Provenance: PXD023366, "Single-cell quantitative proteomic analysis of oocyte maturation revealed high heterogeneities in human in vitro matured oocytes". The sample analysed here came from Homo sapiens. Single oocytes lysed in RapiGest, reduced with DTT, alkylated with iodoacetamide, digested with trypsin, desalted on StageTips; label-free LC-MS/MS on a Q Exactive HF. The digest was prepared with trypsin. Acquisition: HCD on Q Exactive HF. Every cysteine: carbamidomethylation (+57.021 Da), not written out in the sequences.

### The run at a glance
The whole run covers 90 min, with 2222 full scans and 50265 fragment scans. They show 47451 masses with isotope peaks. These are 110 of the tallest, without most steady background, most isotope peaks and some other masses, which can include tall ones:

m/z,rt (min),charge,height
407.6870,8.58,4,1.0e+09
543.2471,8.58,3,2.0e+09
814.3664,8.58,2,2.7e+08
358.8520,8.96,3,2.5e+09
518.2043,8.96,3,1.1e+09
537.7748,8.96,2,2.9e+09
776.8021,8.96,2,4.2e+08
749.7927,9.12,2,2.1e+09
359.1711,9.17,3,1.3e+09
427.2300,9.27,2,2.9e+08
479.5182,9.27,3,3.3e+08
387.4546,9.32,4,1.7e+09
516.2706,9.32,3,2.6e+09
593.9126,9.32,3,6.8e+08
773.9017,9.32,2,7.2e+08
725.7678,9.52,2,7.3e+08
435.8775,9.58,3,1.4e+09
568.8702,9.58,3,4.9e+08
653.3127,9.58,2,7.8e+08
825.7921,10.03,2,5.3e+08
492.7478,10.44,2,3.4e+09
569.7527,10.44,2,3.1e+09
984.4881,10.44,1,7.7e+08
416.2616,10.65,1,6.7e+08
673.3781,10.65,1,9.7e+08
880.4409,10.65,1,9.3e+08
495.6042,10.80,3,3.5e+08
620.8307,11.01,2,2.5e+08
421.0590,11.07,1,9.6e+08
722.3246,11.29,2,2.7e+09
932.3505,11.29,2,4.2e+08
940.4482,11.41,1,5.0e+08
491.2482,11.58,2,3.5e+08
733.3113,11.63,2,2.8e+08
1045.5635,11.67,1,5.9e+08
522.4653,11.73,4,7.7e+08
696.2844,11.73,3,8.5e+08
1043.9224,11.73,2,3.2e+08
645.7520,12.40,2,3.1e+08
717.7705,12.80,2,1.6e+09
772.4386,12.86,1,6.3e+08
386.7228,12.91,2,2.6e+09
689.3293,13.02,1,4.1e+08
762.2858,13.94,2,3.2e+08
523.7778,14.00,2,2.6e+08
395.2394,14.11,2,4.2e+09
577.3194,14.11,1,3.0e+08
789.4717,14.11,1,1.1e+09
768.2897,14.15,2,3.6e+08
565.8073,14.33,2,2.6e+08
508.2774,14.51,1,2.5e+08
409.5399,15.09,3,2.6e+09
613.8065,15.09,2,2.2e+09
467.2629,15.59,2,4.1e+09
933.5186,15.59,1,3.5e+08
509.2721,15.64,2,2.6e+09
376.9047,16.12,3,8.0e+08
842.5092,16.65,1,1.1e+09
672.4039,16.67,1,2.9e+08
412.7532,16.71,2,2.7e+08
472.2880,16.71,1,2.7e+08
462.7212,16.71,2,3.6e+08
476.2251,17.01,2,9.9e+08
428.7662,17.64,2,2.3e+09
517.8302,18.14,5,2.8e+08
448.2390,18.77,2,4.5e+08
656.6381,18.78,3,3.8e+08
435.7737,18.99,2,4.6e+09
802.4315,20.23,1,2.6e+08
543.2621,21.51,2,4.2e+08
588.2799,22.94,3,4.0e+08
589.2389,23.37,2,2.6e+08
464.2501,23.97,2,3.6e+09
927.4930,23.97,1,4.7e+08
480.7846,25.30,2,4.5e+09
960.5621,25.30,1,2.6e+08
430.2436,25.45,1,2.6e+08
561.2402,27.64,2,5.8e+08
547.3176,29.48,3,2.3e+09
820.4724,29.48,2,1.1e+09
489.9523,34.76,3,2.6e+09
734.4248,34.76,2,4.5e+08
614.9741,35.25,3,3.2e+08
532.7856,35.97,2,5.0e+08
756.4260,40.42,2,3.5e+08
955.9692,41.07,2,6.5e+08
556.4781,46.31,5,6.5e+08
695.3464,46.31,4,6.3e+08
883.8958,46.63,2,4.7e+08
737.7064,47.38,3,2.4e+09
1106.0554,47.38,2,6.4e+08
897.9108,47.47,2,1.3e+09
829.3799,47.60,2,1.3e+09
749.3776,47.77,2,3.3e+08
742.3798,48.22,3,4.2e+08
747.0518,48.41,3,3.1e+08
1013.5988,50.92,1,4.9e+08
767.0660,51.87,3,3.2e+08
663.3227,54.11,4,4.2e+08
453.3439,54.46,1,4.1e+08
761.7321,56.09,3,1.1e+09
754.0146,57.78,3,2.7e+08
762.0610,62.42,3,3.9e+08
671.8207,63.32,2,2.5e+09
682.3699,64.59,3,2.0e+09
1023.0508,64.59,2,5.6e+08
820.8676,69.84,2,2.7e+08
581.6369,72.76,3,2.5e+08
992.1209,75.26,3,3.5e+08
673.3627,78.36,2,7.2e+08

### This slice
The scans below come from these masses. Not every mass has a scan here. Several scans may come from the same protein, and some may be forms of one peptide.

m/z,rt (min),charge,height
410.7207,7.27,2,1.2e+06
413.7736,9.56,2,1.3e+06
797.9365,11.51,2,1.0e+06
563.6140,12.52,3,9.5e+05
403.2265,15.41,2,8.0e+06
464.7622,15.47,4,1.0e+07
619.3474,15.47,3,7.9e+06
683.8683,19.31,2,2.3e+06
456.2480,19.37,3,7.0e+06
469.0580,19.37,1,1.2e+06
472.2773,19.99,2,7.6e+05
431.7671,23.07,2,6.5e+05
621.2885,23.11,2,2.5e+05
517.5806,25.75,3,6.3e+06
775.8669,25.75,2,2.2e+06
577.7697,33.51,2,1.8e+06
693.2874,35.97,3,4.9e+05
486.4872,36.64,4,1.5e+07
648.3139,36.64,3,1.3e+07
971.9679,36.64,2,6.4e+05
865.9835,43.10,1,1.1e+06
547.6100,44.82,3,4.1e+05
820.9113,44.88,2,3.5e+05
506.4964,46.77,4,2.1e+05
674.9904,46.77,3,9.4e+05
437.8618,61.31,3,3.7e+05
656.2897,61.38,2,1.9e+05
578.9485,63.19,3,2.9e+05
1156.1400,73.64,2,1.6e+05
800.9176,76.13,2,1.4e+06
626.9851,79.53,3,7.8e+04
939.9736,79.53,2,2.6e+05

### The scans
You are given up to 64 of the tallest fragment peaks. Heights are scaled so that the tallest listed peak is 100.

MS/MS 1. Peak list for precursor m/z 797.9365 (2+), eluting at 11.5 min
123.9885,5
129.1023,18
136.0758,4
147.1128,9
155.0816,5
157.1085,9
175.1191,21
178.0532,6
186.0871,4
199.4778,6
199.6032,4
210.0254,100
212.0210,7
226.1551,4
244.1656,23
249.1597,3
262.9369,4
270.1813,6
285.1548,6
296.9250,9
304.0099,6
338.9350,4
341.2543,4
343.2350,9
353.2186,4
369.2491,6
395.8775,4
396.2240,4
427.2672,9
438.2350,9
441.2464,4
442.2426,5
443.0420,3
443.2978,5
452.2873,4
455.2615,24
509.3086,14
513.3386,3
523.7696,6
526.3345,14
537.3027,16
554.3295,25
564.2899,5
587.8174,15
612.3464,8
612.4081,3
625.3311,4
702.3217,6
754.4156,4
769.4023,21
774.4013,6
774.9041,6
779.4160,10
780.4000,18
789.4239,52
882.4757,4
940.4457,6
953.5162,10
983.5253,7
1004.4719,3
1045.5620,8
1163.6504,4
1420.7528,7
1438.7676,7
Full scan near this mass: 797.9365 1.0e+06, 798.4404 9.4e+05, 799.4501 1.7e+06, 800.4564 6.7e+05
Matched peaks:
175.1191  y1 +R
983.5253  y9
1438.7676  y13
612.3464  b5
754.4156  b7 +AA
882.4757  b8 +Q
953.5162  b9 +A
1163.6504  b11 +PI
1420.7528  b13 +QE
157.1085  y1-H2O
625.3311  y5-NH3
789.4239  p-NH3(2+)
Proposed sequence: RQVVEAAQAPIQER - 99%
Protein: Ladinin-1 (LAD1, O00515)

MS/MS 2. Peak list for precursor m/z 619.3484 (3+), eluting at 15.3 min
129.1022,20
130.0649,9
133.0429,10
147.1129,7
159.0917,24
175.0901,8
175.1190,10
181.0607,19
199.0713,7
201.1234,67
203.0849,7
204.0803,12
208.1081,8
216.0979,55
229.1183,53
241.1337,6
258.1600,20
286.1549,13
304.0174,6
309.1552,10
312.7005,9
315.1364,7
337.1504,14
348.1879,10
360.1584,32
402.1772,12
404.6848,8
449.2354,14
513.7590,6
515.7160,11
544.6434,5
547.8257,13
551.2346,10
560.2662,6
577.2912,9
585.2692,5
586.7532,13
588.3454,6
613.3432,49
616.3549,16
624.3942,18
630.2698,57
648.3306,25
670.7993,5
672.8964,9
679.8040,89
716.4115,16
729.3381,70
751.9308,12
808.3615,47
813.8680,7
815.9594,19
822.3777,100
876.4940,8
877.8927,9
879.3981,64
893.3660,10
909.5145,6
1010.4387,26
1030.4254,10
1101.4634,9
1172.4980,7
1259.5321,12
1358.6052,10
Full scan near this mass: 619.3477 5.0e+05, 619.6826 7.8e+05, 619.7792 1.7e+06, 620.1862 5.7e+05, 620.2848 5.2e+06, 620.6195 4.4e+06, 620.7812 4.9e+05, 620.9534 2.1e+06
Matched peaks:
175.1190  y1 +R
624.3942  y5
312.7005  y5(2+)
547.8257  y11(2+)
616.3549  y12(2+) +H
672.8964  y13(2+) +L
716.4115  y14(2+) +S
751.9308  y15(2+) +A
815.9594  y17(2+) +GA
208.1081  b2-H2O
337.1504  b4-NH3
613.3432  p-H2O(3+)
Proposed sequence: QPGAASLHAASAAVPVRPR - 90%
Protein: Cyclin-I2 (CCNI2, Q6ZMN8)

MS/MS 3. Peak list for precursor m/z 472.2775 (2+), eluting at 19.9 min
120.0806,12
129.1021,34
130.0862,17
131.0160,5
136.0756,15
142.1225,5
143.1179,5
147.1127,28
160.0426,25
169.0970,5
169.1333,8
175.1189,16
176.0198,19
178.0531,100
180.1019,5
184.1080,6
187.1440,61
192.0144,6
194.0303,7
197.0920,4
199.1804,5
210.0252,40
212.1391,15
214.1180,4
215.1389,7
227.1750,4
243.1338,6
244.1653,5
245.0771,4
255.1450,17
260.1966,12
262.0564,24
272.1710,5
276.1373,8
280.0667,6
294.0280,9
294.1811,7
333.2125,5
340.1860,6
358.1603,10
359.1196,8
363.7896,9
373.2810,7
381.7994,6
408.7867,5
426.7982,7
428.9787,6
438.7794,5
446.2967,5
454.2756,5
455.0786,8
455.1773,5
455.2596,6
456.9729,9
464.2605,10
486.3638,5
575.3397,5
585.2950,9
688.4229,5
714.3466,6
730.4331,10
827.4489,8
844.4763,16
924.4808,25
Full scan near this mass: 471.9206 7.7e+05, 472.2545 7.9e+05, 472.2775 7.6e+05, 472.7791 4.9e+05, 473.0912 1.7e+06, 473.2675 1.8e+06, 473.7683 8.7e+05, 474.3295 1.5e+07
Matched peaks:
147.1127  y1 +K
260.1966  y2 +I
373.2810  y3 +I
486.3638  y4 +I
730.4331  y6 +DE
844.4763  y7 +N
214.1180  b2 +VN
129.1021  y1-H2O
130.0862  y1-NH3
827.4489  y7-NH3
197.0920  b2-NH3
Proposed sequence: VNDEIIIK - 90%
Protein: Plastin-1 (PLS1, Q14651)

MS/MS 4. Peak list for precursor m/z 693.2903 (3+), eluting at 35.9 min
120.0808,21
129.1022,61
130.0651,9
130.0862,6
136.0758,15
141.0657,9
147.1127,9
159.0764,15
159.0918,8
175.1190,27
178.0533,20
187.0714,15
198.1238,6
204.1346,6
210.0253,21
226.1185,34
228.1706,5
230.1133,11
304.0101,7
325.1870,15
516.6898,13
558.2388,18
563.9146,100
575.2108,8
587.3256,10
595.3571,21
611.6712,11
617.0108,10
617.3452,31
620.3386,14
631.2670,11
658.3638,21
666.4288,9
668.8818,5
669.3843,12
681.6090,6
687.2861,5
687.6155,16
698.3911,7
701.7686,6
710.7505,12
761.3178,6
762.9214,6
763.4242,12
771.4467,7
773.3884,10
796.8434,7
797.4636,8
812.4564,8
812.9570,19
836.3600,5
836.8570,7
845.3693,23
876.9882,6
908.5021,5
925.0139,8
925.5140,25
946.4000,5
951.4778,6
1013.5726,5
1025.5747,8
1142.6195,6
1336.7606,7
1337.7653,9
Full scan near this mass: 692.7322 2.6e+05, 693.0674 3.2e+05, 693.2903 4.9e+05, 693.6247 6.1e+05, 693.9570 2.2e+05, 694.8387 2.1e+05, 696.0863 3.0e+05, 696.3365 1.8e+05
Matched peaks:
175.1190  y1 +R
587.3256  y5
658.3638  y6 +A
761.3178  y12(2+)
796.8434  y13(2+) +A
845.3693  y14(2+) +P
946.4000  y16(2+) +SD
631.2670  y16(3+)
187.0714  b2 +GE
836.3600  y14-H2O(2+)
836.8570  y14-NH3(2+)
159.0764  a2
687.2861  p-H2O(3+)
687.6155  p-NH3(3+)
136.0758  imm Y
Proposed sequence: GESDPAYQQYQDAANNLR + a calcium ion in place of two protons (+37.947 Da) (site open) - 40% or another sequence or form - 60%
Protein: Protein disulfide-isomerase A4 (PDIA4, P13667), if the peptide is right

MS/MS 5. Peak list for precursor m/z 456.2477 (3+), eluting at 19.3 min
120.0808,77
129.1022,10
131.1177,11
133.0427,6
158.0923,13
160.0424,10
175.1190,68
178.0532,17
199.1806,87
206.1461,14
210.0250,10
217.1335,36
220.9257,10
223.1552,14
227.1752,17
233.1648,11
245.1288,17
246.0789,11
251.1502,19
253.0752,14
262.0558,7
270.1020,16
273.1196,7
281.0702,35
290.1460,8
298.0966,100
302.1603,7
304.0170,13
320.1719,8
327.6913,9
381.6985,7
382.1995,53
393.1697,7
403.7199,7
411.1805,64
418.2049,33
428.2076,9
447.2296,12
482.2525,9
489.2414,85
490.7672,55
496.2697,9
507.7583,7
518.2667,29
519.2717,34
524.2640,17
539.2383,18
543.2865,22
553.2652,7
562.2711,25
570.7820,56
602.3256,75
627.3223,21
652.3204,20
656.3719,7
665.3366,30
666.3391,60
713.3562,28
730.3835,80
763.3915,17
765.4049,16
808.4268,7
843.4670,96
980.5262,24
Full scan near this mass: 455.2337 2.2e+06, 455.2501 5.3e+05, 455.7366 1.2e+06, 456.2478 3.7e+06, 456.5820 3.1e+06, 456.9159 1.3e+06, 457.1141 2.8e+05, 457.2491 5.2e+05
Matched peaks:
175.1190  y1 +R
290.1460  y2 +D
418.2049  y3 +Q
489.2414  y4 +A
602.3256  y5 +L
730.3835  y6 +Q
843.4670  y7 +L
980.5262  y8 +H
490.7672  y8(2+)
570.7820  y9(2+) +C
627.3223  y10(2+) +L
227.1752  b2 +LL
524.2640  b4 +CH
765.4049  b6 +LQ
158.0923  y1-NH3
273.1196  y2-NH3
713.3562  y6-NH3
482.2525  y8-NH3(2+)
562.2711  y9-NH3(2+)
199.1806  a2
496.2697  a4
223.1552  HL-CO internal
251.1502  HL internal
270.1020  CH-CO internal
298.0966  CH internal
411.1805  LCH internal
539.2383  CHLQ internal
133.0427  imm C(cam)
Proposed sequence: LLCHLQLAQDR - 99%
Protein: Cyclin-I2 (CCNI2, Q6ZMN8)

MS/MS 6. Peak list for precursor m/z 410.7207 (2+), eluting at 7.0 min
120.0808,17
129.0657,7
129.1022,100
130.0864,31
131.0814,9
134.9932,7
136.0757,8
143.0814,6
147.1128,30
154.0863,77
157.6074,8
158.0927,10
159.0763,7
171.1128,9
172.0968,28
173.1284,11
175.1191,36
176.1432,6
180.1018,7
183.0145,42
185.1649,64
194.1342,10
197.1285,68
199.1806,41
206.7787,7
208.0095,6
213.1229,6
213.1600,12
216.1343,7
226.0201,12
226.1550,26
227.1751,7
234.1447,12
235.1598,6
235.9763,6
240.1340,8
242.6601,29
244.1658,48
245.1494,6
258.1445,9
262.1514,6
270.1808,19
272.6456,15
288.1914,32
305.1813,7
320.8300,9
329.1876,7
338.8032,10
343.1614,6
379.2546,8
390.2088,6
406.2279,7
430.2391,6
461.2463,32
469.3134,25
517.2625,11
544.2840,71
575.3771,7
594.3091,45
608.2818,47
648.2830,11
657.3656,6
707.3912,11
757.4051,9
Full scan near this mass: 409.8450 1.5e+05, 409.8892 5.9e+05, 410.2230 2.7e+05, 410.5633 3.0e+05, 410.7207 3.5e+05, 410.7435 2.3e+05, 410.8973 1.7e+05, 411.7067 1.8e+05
Matched peaks:
175.1191  y1 +R
390.2088  y3 +TN
461.2463  y4 +A
608.2818  y5 +M[Oxidation]
213.1600  b2 +VI
158.0927  y1-NH3
544.2840  y5-CH4SO
657.3656  y6-CH4SO
185.1649  a2
Proposed sequence: VIM[Oxidation]ATNR - 50% or VLM[Oxidation]ATNR - 50%
Protein: 26S proteasome regulatory subunit 6B (PSMC4, P43686) (or a close relative)

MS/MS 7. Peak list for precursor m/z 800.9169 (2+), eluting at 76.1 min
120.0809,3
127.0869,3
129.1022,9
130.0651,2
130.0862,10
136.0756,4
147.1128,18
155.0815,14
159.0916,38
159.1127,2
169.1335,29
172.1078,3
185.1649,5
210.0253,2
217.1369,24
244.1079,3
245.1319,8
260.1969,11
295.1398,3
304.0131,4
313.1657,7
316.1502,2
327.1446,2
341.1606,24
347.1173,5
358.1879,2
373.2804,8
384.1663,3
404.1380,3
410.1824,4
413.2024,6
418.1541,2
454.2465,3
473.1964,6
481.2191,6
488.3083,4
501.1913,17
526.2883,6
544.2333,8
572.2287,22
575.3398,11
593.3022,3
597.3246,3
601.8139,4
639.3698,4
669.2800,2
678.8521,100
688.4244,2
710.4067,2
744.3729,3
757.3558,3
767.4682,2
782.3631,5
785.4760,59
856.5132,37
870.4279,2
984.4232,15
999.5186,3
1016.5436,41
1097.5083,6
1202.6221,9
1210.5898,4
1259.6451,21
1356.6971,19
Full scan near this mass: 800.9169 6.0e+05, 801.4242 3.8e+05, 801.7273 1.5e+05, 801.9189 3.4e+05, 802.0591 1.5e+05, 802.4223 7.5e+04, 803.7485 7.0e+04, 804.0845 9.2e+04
Matched peaks:
147.1128  y1 +K
260.1969  y2 +L
373.2804  y3 +L
488.3083  y4 +D
575.3398  y5 +S
688.4244  y6 +I
785.4760  y7 +P
856.5132  y8 +A
1016.5436  y9 +C
1202.6221  y10 +W
601.8139  y10(2+)
1259.6451  y11 +G
1356.6971  y12 +P
678.8521  y12(2+)
744.3729  y13(2+) +M
245.1319  b2 +LM
129.1022  y1-H2O
130.0862  y1-NH3
767.4682  y7-H2O
999.5186  y9-NH3
593.3022  y10-NH3(2+)
217.1369  a2
127.0869  PG-CO internal
155.0815  PG internal
244.1079  GW internal
316.1502  ISD internal
341.1606  PGW internal
347.1173  WC internal
404.1380  GWC internal
413.2024  PISD internal
418.1541  WCA internal
501.1913  PGWC internal
526.2883  PISDL internal
572.2287  PGWCA internal
639.3698  PISDLL internal
669.2800  PGWCAP internal
159.0916  imm W
Proposed sequence: LMPGWCAPISDLLK - 99%
Protein: Cyclin-I2 (CCNI2, Q6ZMN8)

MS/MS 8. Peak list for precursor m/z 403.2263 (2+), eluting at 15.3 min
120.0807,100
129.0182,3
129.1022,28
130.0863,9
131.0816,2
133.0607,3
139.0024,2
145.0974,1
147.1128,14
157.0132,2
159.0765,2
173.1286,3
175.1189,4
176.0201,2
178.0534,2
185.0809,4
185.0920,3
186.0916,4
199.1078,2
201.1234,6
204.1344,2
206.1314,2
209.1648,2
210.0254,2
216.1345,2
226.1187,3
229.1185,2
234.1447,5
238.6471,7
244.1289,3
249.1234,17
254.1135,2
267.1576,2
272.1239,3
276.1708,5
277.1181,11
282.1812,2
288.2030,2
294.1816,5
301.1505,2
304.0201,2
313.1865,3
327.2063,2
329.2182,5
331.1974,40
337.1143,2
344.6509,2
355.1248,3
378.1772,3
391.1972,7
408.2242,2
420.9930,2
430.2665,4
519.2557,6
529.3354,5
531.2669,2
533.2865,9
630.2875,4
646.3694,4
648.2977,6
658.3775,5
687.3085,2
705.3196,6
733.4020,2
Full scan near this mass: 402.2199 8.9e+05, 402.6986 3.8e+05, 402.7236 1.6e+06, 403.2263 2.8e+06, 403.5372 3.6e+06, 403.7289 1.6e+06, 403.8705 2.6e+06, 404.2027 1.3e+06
Matched peaks:
147.1128  y1 +K
234.1447  y2 +S
331.1974  y3 +P
430.2665  y4 +V
529.3354  y5 +V
658.3775  y6 +E
277.1181  b2 +FE
129.1022  y1-H2O
130.0863  y1-NH3
216.1345  y2-H2O
313.1865  y3-H2O
249.1234  a2
185.0920  PS internal
201.1234  EV-CO internal
229.1185  EV internal
120.0807  imm F
Proposed sequence: FEVVPSK - 99%
Protein: Probable bifunctional dTTP/UTP pyrophosphatase/methyltransferase protein (ASMTL, O95671)

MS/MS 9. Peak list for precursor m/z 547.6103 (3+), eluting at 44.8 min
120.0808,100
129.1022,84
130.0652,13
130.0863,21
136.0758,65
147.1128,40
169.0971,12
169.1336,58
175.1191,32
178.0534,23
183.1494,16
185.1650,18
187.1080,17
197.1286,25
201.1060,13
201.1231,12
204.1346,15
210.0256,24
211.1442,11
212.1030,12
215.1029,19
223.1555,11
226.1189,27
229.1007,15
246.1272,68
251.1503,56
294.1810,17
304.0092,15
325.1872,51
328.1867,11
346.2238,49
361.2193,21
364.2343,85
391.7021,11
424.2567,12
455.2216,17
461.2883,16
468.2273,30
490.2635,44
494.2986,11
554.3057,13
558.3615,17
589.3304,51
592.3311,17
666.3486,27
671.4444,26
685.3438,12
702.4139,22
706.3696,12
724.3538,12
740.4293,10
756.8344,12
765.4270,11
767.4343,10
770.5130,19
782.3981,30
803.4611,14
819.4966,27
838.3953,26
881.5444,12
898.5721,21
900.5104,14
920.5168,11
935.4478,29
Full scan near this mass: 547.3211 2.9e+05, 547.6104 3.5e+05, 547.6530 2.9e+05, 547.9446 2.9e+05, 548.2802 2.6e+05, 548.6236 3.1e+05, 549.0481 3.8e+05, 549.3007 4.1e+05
Matched peaks:
147.1128  y1 +K
294.1810  y2 +F
204.1346  y3(2+) +L
494.2986  y4 +S
724.3538  y6 +DD
838.3953  y7 +N
935.4478  y8 +P
468.2273  y8(2+)
251.1503  b2 +HL
364.2343  b3 +I
461.2883  b4 +P
592.3311  b5 +M
706.3696  b6 +N
129.1022  y1-H2O
130.0863  y1-NH3
346.2238  b3-H2O
223.1555  a2
120.0808  imm F
Proposed sequence: HLIPMNPNDDSLFK - 99%
Protein: Plastin-1 (PLS1, Q14651)
Likely interfering peptide: KVPQVSTPTLVEVSR, 3+, precursor 547.32. Ions: y1 175.1191, y3 361.2193, y4 490.2635, y5 589.3304, y6 702.4139, b7 740.4293, y7 803.4611, y8 900.5104

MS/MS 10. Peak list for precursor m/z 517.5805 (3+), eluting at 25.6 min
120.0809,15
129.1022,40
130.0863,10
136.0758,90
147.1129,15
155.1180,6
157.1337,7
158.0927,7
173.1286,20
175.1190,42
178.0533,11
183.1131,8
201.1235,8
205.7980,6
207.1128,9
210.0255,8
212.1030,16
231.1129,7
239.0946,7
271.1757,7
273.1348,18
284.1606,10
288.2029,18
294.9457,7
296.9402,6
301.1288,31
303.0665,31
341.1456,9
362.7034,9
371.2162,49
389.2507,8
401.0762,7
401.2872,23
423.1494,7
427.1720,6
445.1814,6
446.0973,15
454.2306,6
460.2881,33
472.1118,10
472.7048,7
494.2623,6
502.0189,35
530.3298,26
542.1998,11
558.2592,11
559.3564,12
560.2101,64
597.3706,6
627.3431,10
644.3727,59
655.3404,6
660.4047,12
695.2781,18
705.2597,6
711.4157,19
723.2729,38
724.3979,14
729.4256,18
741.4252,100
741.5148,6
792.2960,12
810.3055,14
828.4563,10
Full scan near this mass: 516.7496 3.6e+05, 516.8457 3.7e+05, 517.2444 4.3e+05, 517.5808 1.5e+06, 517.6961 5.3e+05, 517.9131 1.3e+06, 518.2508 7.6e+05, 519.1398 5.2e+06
Matched peaks:
175.1190  y1 +R
288.2029  y2 +L
401.2872  y3 +L
530.3298  y4 +E
644.3727  y5 +N
741.4252  y6 +P
371.2162  y6(2+)
828.4563  y7 +S
301.1288  b2 +HY
445.1814  b4 +GS
560.2101  b5 +D
723.2729  b6 +Y
810.3055  b7 +S
158.0927  y1-NH3
271.1757  y2-NH3
627.3431  y5-NH3
724.3979  y6-NH3
362.7034  y6-NH3(2+)
427.1720  b4-H2O
542.1998  b5-H2O
705.2597  b6-H2O
792.2960  b7-H2O
273.1348  a2
695.2781  a6
212.1030  PN internal
341.1456  PNE internal
423.1494  YGSD internal
454.2306  PNEL internal
136.0758  imm Y
Proposed sequence: HYGSDYSPNELLR - 99%
Protein: Cyclin-I2 (CCNI2, Q6ZMN8)

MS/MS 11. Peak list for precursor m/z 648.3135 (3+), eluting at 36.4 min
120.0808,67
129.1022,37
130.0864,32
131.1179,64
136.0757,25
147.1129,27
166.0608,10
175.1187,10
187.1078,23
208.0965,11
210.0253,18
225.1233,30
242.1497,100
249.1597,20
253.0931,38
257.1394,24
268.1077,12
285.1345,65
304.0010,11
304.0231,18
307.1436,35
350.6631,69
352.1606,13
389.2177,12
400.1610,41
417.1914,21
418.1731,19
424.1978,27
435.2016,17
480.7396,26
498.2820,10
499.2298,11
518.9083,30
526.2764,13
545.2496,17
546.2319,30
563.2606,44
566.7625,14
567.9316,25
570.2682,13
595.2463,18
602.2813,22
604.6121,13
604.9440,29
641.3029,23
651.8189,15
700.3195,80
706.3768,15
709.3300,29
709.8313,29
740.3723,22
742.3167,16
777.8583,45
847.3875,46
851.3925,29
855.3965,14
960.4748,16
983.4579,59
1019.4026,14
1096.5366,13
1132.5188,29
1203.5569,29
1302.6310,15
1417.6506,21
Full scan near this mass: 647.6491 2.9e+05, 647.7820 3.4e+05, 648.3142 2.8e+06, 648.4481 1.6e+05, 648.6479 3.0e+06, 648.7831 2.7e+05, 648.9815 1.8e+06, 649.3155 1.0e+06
Matched peaks:
147.1129  y1 +K
307.1436  y2 +C
435.2016  y3 +Q
563.2606  y4 +Q
700.3195  y5 +H
350.6631  y5(2+)
847.3875  y6 +F
424.1978  y6(2+)
960.4748  y7 +I
480.7396  y7(2+)
1132.5188  y9 +GD
566.7625  y9(2+)
1203.5569  y10 +A
602.2813  y10(2+)
1302.6310  y11 +V
651.8189  y11(2+)
1417.6506  y12 +D
709.3300  y12(2+)
777.8583  y13(2+) +H
518.9083  y13(3+)
851.3925  y14(2+) +F
567.9316  y14(3+)
242.1497  b2 +LQ
389.2177  b3 +F
526.2764  b4 +H
641.3029  b5 +D
740.3723  b6 +V
983.4579  b9 +AGD
1096.5366  b10 +I
129.1022  y1-H2O
130.0864  y1-NH3
417.1914  y3-H2O
418.1731  y3-NH3
545.2496  y4-H2O
546.2319  y4-NH3
225.1233  b2-NH3
498.2820  a4
253.0931  HD internal
257.1394  FH-CO internal
285.1345  FH internal
352.1606  HDV internal
400.1610  FHD internal
499.2298  FHDV internal
120.0808  imm F
709.8313  y12(2+)+i
Proposed sequence: LQFHDVAGDIFHQQCK - 99%
Protein: Glucose-6-phosphate 1-dehydrogenase (G6PD, P11413)

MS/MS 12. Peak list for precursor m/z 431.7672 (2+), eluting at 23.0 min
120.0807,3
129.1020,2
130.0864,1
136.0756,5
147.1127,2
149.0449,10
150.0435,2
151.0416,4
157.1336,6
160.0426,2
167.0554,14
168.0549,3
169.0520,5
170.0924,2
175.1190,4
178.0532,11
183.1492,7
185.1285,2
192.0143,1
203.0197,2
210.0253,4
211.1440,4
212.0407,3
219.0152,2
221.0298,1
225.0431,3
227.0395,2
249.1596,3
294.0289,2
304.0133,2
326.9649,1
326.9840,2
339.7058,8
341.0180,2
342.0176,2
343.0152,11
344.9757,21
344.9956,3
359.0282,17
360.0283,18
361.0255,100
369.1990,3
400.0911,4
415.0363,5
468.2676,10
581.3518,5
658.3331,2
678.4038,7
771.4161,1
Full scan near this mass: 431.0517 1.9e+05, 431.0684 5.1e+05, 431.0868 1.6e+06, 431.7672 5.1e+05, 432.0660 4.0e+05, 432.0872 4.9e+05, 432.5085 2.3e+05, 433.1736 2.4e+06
Matched peaks:
175.1190  y1 +R
369.1990  y3 +GH
468.2676  y4 +V
581.3518  y5 +L
678.4038  y6 +P
339.7058  y6(2+)
185.1285  b2 +AL
157.1336  a2
Proposed sequence: ALPLVGHR - 80% or another sequence or form - 20%
Protein: Protein disulfide-isomerase A4 (PDIA4, P13667), if the peptide is right

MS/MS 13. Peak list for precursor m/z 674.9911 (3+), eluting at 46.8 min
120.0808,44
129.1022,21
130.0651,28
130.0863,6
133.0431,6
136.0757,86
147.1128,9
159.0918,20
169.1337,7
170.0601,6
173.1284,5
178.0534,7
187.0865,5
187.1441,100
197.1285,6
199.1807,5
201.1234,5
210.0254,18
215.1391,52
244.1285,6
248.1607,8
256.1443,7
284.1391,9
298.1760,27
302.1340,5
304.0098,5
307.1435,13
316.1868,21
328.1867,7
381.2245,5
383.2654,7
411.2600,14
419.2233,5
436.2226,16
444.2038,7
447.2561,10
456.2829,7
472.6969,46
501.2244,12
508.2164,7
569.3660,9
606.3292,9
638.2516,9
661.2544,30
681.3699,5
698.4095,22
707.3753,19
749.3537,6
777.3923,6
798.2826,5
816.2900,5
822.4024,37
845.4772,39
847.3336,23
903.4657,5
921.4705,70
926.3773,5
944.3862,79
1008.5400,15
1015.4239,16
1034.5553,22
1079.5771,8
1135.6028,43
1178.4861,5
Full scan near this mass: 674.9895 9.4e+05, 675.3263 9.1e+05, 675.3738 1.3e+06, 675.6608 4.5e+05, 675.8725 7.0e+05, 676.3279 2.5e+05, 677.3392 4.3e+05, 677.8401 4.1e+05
Matched peaks:
147.1128  y1 +K
307.1435  y2 +C
444.2038  y3 +H
501.2244  y4 +G
661.2544  y5 +C
847.3336  y6 +W
944.3862  y7 +P
472.6969  y7(2+)
1015.4239  y8 +A
508.2164  y8(2+)
1178.4861  y9 +Y
244.1285  b2 +KD
456.2829  b4 +VL
569.3660  b5 +I
698.4095  b6 +E
845.4772  b7 +F
1008.5400  b8 +Y
1079.5771  b9 +A
129.1022  y1-H2O
130.0863  y1-NH3
256.1443  PW-CO internal
284.1391  PW internal
328.1867  DVL internal
638.2516  PWCGH internal
798.2826  PWCGHC internal
120.0808  imm F
133.0431  imm C(cam)
136.0757  imm Y
159.0918  imm W
Proposed sequence: KDVLIEFYAPWCGHCK - 99%
Protein: Protein disulfide-isomerase A4 (PDIA4, P13667) (or a close relative)
Likely interfering peptide: TLTIVDTGIGMTK, 2+, precursor 675.37. Ions: b2 215.1391, y2 248.1607, b3 316.1868, y4 436.2226, y6 606.3292, y7 707.3753, y8 822.4024, y9 921.4705, y10 1034.5553, y11 1135.6028

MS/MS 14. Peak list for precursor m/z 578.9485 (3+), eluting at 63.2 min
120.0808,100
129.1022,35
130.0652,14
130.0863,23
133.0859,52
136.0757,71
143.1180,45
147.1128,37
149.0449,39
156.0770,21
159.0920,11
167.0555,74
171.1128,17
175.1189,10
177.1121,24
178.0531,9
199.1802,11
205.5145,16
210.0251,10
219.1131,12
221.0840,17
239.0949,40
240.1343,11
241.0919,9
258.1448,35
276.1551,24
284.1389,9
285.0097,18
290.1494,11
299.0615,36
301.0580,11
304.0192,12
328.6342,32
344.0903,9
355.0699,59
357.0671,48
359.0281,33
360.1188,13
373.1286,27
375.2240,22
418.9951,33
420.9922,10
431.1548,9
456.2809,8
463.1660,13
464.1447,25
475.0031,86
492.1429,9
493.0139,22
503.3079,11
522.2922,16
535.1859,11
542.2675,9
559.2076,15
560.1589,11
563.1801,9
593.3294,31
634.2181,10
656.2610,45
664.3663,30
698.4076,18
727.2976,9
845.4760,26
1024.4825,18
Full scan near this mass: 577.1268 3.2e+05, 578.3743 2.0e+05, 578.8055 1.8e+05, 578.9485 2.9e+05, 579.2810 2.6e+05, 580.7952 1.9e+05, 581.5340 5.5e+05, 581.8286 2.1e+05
Against scan 13, the neutral mass is about 288.13 Da lighter. Recurring here: that scan's b4, b6 and b7. Shifted by that mass, divided by the ion's charge: that scan's y3 to 156.0770 (y1 here), y5 to 373.1286 (y3 here), y6 to 559.2076 (y4 here), y7 to 656.2610 (y5 here), y7(2+) to 328.6342 (y5(2+) here).
Matched peaks:
156.0770  y1 +H
373.1286  y3 +CG
559.2076  y4 +W
656.2610  y5 +P
328.6342  y5(2+)
727.2976  y6 +A
456.2809  b4
698.4076  b6 +IE
845.4760  b7 +F
120.0808  imm F
136.0757  imm Y
159.0920  imm W
Proposed sequence: KDVLIEFYAPWCGH - 99%
Protein: Protein disulfide-isomerase A4 (PDIA4, P13667) (or a close relative)

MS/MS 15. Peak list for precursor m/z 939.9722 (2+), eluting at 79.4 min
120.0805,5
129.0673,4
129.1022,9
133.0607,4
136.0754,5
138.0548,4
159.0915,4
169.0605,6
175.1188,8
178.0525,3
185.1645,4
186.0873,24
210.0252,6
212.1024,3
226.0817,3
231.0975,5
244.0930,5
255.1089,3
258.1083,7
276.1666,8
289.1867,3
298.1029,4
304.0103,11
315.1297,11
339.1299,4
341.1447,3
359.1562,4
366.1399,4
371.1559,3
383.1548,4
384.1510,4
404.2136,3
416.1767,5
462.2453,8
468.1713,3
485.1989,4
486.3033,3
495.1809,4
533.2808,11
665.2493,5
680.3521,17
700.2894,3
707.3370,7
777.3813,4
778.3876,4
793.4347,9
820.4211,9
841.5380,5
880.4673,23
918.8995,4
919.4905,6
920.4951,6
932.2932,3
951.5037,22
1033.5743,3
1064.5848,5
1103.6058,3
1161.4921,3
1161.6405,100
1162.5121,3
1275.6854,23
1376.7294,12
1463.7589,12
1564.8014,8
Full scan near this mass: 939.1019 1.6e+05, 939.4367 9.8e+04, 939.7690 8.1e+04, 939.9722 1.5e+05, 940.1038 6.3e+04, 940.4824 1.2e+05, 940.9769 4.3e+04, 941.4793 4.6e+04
Matched peaks:
175.1188  y1 +R
276.1666  y2 +T
462.2453  y3 +W
533.2808  y4 +A
680.3521  y5 +F
793.4347  y6 +I
880.4673  y7 +S
951.5037  y8 +A
1064.5848  y9 +I
1161.6405  y10 +P
1275.6854  y11 +N
1376.7294  y12 +T
1463.7589  y13 +S
1564.8014  y14 +T
186.0873  b2 +GQ
315.1297  b3 +E
416.1767  b4 +T
169.0605  b2-NH3
298.1029  b3-NH3
485.1989  b5-H2O
700.2894  b7-H2O
212.1024  NP internal
231.0975  ET internal
258.1083  QE internal
341.1447  QET-H2O internal
359.1562  QET internal
120.0805  imm F
159.0915  imm W
Proposed sequence: GQETSTNPIASIFAWTR - 99%
Protein: Isocitrate dehydrogenase [NADP] cytoplasmic (IDH1, O75874)

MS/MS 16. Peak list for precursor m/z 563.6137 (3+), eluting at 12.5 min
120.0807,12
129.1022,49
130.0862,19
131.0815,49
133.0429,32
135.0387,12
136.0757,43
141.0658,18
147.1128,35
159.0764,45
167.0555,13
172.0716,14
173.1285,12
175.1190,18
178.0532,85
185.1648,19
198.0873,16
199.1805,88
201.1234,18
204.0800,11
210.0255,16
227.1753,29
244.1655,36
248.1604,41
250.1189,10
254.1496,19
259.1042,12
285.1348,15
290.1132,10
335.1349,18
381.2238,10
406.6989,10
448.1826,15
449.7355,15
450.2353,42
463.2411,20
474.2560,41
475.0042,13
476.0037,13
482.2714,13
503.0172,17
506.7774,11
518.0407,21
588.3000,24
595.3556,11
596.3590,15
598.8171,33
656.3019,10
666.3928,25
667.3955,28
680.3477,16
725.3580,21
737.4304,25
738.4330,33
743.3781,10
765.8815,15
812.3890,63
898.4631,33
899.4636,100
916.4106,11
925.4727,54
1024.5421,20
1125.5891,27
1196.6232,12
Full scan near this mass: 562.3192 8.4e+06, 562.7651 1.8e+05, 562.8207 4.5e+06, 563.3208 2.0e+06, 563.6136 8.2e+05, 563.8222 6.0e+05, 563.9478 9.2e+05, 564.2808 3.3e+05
Matched peaks:
147.1128  y1 +K
248.1604  y2 +T
474.2560  y4 +PE
588.3000  y5 +N
725.3580  y6 +H
812.3890  y7 +S
406.6989  y7(2+)
925.4727  y8 +I
463.2411  y8(2+)
1024.5421  y9 +V
1125.5891  y10 +T
1196.6232  y11 +A
598.8171  y11(2+)
680.3477  y12(2+) +Y
765.8815  y14(2+) +GN
159.0764  b2 +AS
129.1022  y1-H2O
130.0862  y1-NH3
141.0658  b2-H2O
198.0873  b3-H2O
131.0815  a2
259.1042  SGN internal
335.1349  GNY internal
136.0757  imm Y
Proposed sequence: ASGNYATVISHNPETK - 99%
Protein: Large ribosomal subunit protein uL2 (RPL8, P62917)

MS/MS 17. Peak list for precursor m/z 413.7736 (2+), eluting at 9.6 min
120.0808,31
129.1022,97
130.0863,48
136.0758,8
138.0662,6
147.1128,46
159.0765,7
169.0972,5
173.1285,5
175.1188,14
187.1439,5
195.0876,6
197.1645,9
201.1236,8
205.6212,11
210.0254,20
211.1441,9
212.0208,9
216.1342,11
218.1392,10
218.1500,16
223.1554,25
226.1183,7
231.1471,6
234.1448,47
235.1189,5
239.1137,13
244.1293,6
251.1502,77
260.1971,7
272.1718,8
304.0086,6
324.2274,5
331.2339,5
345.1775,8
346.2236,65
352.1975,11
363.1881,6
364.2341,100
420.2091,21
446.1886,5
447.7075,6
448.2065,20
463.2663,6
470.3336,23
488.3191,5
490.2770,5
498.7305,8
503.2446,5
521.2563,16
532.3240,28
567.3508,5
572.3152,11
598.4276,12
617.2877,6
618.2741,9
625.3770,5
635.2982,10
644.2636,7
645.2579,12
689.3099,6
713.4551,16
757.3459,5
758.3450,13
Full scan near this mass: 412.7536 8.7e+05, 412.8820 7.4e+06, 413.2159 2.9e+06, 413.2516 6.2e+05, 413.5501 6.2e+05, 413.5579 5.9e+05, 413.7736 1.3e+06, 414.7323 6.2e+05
Matched peaks:
147.1128  y1 +K
260.1971  y2 +L
470.3336  y4 +PI
598.4276  y5 +K
713.4551  y6 +D
567.3508  b5
129.1022  y1-H2O
130.0863  y1-NH3
201.1236  a2
Proposed sequence: IDKPILK - 85% or another sequence or form - 15%
Protein: Large ribosomal subunit protein uL2 (RPL8, P62917) (or a close relative)

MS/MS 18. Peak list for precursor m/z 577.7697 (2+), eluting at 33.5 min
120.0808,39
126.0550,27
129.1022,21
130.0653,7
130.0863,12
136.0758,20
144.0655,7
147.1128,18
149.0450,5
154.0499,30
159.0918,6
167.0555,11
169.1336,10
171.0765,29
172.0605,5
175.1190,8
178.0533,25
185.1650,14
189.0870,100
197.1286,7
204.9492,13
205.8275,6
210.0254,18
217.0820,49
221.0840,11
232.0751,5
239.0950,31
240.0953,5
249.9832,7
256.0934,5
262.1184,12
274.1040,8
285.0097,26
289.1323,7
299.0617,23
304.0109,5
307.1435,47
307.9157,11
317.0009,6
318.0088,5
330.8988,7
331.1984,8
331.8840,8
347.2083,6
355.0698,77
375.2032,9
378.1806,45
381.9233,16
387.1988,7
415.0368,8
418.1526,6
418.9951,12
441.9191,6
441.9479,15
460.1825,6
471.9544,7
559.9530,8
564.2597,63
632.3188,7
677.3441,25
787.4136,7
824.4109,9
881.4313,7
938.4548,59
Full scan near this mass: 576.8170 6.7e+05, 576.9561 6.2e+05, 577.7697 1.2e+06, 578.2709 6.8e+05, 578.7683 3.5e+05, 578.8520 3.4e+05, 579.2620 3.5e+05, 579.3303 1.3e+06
Matched peaks:
147.1128  y1 +K
307.1435  y2 +C
378.1806  y3 +A
564.2597  y4 +W
677.3441  y5 +I
824.4109  y6 +F
881.4313  y7 +G
938.4548  y8 +G
217.0820  b2 +SE
274.1040  b3 +G
129.1022  y1-H2O
130.0863  y1-NH3
289.1323  y2-H2O
256.0934  b3-H2O
460.1825  b5-H2O
189.0870  a2
232.0751  AC internal
262.1184  GGF internal
375.2032  GGFI internal
418.1526  WAC internal
120.0808  imm F
159.0918  imm W
Proposed sequence: SEGGFIWACK - 99%
Protein: Isocitrate dehydrogenase [NADP] cytoplasmic (IDH1, O75874)

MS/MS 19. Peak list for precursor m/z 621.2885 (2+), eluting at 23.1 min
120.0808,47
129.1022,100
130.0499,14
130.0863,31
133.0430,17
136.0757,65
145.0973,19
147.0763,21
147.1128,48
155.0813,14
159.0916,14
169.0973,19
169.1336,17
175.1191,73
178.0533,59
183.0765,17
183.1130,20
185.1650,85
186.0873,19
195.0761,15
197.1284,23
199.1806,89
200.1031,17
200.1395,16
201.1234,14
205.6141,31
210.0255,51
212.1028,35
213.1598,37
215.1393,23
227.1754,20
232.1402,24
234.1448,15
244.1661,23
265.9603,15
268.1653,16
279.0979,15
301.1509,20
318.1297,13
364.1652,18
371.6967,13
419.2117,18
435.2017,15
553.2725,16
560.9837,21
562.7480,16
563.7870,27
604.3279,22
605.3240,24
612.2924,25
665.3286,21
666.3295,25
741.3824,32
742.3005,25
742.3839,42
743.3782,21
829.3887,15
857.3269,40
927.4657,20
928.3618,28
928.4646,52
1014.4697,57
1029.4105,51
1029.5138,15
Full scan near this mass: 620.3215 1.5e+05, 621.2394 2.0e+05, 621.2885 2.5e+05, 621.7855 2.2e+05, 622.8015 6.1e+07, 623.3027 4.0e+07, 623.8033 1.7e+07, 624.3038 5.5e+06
Matched peaks:
147.1128  y1 +K
364.1652  y3 +GC
435.2017  y4 +A
742.3005  y6 +FC
857.3269  y7 +D
928.3618  y8 +A
1029.4105  y9 +T
213.1598  b2 +VL
129.1022  y1-H2O
130.0863  y1-NH3
562.7480  y10-H2O(2+)
185.1650  a2
120.0808  imm F
133.0430  imm C(cam)
Proposed sequence: VLTADFCAGCK - 99%
Protein: Uncharacterized aarF domain-containing protein kinase 5 (ADCK5, Q3MIX3)

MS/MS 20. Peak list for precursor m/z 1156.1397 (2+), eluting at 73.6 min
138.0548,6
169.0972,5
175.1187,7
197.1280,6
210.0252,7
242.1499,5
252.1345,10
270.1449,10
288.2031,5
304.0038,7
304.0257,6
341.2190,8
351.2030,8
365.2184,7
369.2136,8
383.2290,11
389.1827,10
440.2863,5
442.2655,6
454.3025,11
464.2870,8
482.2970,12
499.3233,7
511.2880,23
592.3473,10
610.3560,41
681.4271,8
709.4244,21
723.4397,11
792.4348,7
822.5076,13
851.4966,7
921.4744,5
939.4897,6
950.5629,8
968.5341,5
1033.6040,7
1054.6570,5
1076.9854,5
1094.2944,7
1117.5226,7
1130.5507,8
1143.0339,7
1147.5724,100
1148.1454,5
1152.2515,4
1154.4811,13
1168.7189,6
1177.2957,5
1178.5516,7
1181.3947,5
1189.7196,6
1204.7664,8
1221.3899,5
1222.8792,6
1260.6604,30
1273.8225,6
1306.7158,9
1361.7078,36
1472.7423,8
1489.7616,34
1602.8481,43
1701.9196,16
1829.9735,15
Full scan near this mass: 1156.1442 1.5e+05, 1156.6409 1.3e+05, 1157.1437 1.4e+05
Matched peaks:
175.1187  y1 +R
288.2031  y2 +L
792.4348  y6
921.4744  y7 +E
1147.5724  y9 +PE
1260.6604  y10 +L
1361.7078  y11 +T
1489.7616  y12 +Q
1602.8481  y13 +L
1701.9196  y14 +V
1829.9735  y15 +Q
197.1280  b2 +VP
369.2136  b4 +AT
482.2970  b5 +L
610.3560  b6 +Q
709.4244  b7 +V
822.5076  b8 +L
950.5629  b9 +Q
1130.5507  y9-NH3
1472.7423  y12-NH3
351.2030  b4-H2O
464.2870  b5-H2O
592.3473  b6-H2O
1033.6040  b10-H2O
341.2190  a4
454.3025  a5
681.4271  a7
169.0972  PA internal
242.1499  LQ internal
252.1345  PAT-H2O internal
270.1449  PAT internal
383.2290  PATL internal
442.2655  TLQV internal
511.2880  PATLQ internal
Proposed sequence: VPATLQVLQTLPEENYQVLR - 99%
Protein: Rho GTPase-activating protein 1 (ARHGAP1, Q07960)

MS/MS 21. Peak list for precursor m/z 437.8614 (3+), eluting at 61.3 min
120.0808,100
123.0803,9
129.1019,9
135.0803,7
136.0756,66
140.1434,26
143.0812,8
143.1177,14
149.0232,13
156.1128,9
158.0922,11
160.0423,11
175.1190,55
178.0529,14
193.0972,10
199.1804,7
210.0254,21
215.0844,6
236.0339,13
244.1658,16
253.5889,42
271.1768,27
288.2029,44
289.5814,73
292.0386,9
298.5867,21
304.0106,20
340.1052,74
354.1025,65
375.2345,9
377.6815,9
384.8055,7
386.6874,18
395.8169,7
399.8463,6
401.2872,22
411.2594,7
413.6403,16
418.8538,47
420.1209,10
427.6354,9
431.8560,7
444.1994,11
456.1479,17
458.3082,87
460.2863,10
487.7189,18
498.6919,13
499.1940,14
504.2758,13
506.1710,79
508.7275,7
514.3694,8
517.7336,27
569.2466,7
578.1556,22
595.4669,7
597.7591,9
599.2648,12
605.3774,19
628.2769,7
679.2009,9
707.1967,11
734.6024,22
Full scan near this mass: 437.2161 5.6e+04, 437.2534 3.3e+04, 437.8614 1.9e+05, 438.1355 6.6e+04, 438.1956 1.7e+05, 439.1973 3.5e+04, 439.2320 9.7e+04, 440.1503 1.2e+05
Matched peaks:
175.1190  y1 +R
288.2029  y2 +I
401.2872  y3 +I
458.3082  y4 +G
605.3774  y5 +F
444.1994  y7(2+) +D[Cation:Ca]E
517.7336  y8(2+) +F
599.2648  y9(2+) +Y
399.8463  y9(3+)
418.8538  y10(3+) +G
578.1556  b5
707.1967  b6 +E
158.0922  y1-NH3
271.1768  y2-NH3
508.7275  y8-H2O(2+)
679.2009  a6
431.8560  p-H2O(3+)
120.0808  imm F
136.0756  imm Y
Proposed sequence: GGYFDEFGIIR with a calcium ion in place of two protons (+37.947 Da) (unlocalised) - 90%
Protein: Glucose-6-phosphate 1-dehydrogenase (G6PD, P11413)

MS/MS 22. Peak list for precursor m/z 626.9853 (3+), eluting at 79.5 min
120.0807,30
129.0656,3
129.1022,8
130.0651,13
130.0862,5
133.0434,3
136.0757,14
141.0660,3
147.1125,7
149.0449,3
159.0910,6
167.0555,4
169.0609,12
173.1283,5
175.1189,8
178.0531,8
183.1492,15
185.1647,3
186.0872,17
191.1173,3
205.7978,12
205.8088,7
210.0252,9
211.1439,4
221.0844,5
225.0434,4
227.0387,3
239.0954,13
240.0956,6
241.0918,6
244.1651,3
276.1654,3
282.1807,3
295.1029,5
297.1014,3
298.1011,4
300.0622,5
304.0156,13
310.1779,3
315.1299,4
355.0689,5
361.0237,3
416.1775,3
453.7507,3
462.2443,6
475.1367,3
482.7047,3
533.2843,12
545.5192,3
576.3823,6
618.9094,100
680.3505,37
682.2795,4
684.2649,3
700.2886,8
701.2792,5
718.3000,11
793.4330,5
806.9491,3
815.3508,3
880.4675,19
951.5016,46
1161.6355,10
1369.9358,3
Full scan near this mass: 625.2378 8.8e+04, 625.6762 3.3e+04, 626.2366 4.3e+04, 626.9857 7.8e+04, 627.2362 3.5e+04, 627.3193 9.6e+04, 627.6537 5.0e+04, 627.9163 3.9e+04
Same neutral mass as scan 15, in a different charge state and at about the same time. Recurring here: that scan's y2, y3, y4, y5, y6, y7, y8 and y10.
Matched peaks:
175.1189  y1 +R
276.1654  y2 +T
462.2443  y3 +W
533.2843  y4 +A
680.3505  y5 +F
793.4330  y6 +I
880.4675  y7 +S
951.5016  y8 +A
1161.6355  y10 +PI
186.0872  b2 +GQ
315.1299  b3 +E
416.1775  b4 +T
718.3000  b7 +STN
815.3508  b8 +P
169.0609  b2-NH3
298.1011  b3-NH3
700.2886  b7-H2O
701.2792  b7-NH3
183.1492  PI-CO internal
211.1439  PI internal
282.1807  PIA internal
120.0807  imm F
159.0910  imm W
Proposed sequence: GQETSTNPIASIFAWTR - 99%
Protein: Isocitrate dehydrogenase [NADP] cytoplasmic (IDH1, O75874)

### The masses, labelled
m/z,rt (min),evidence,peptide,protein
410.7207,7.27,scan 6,VIM[Oxidation]ATNR (I or L uncertain),PSMC4 (or a close relative)
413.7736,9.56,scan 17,IDKPILK,RPL8 (or a close relative)
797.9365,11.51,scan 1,RQVVEAAQAPIQER,LAD1
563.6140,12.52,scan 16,ASGNYATVISHNPETK,RPL8
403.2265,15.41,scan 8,FEVVPSK,ASMTL
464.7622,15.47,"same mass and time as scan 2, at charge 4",QPGAASLHAASAAVPVRPR,CCNI2
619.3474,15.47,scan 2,QPGAASLHAASAAVPVRPR,CCNI2
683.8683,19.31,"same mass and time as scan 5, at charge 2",LLCHLQLAQDR,CCNI2
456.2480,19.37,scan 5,LLCHLQLAQDR,CCNI2
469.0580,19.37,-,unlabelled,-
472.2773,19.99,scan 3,VNDEIIIK,PLS1
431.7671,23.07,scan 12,ALPLVGHR (uncertain),"PDIA4, if the peptide is right"
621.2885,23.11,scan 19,VLTADFCAGCK,ADCK5
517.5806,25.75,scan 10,HYGSDYSPNELLR,CCNI2
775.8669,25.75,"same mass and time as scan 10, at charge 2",HYGSDYSPNELLR,CCNI2
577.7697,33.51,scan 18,SEGGFIWACK,IDH1
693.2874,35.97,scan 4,"GESDPAYQQYQDAANNLR plus a calcium ion in place of two protons (+37.947 Da), site not determined (only a guess)","PDIA4, if the peptide is right"
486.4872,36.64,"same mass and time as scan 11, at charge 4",LQFHDVAGDIFHQQCK,G6PD
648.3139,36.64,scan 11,LQFHDVAGDIFHQQCK,G6PD
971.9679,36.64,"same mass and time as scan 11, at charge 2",LQFHDVAGDIFHQQCK,G6PD
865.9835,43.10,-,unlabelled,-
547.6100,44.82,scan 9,HLIPMNPNDDSLFK,PLS1
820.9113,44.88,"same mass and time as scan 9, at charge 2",HLIPMNPNDDSLFK,PLS1
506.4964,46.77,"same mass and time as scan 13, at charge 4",KDVLIEFYAPWCGHCK,PDIA4 (or a close relative)
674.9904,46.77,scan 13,KDVLIEFYAPWCGHCK,PDIA4 (or a close relative)
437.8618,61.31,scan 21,"GGYFDEFGIIR, carrying a calcium ion in place of two protons (+37.947 Da) at an undetermined site",G6PD
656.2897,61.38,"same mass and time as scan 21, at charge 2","GGYFDEFGIIR and a calcium ion in place of two protons (+37.947 Da), position not fixed by the fragments",G6PD
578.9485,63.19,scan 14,KDVLIEFYAPWCGH,PDIA4 (or a close relative)
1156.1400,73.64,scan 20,VPATLQVLQTLPEENYQVLR,ARHGAP1
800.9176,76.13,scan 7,LMPGWCAPISDLLK,CCNI2
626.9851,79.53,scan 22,GQETSTNPIASIFAWTR,IDH1
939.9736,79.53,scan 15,GQETSTNPIASIFAWTR,IDH1

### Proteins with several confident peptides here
- Scans 2, 5, 7 and 10: 4 peptides of Cyclin-I2 (CCNI2, Q6ZMN8). These scans cover residues 61-79, 122-132, 222-234 and 319-332 of its 369 residues.
- Scans 3 and 9: 2 peptides of Plastin-1 (PLS1, Q14651). These scans cover residues 144-157 and 517-524 of its 629 residues.
- Scans 11 and 21: 2 peptides of Glucose-6-phosphate 1-dehydrogenase (G6PD, P11413). These scans cover residues 247-257 and 371-386 of its 515 residues.
- Scans 13 and 14: 2 peptides of Protein disulfide-isomerase A4 (PDIA4, P13667). These scans cover residues 544-559 of its 645 residues. Each could also come from a close relative. Scans 4 and 12 may belong here too.
- Scans 15, 18 and 22: 2 peptides of Isocitrate dehydrogenase [NADP] cytoplasmic (IDH1, O75874). These scans cover residues 261-270 and 322-338 of its 414 residues.
- Scans 16 and 17: 2 peptides of Large ribosomal subunit protein uL2 (RPL8, P62917). These scans cover residues 129-144 and 175-181 of its 257 residues. 1 of the peptides could also come from a close relative.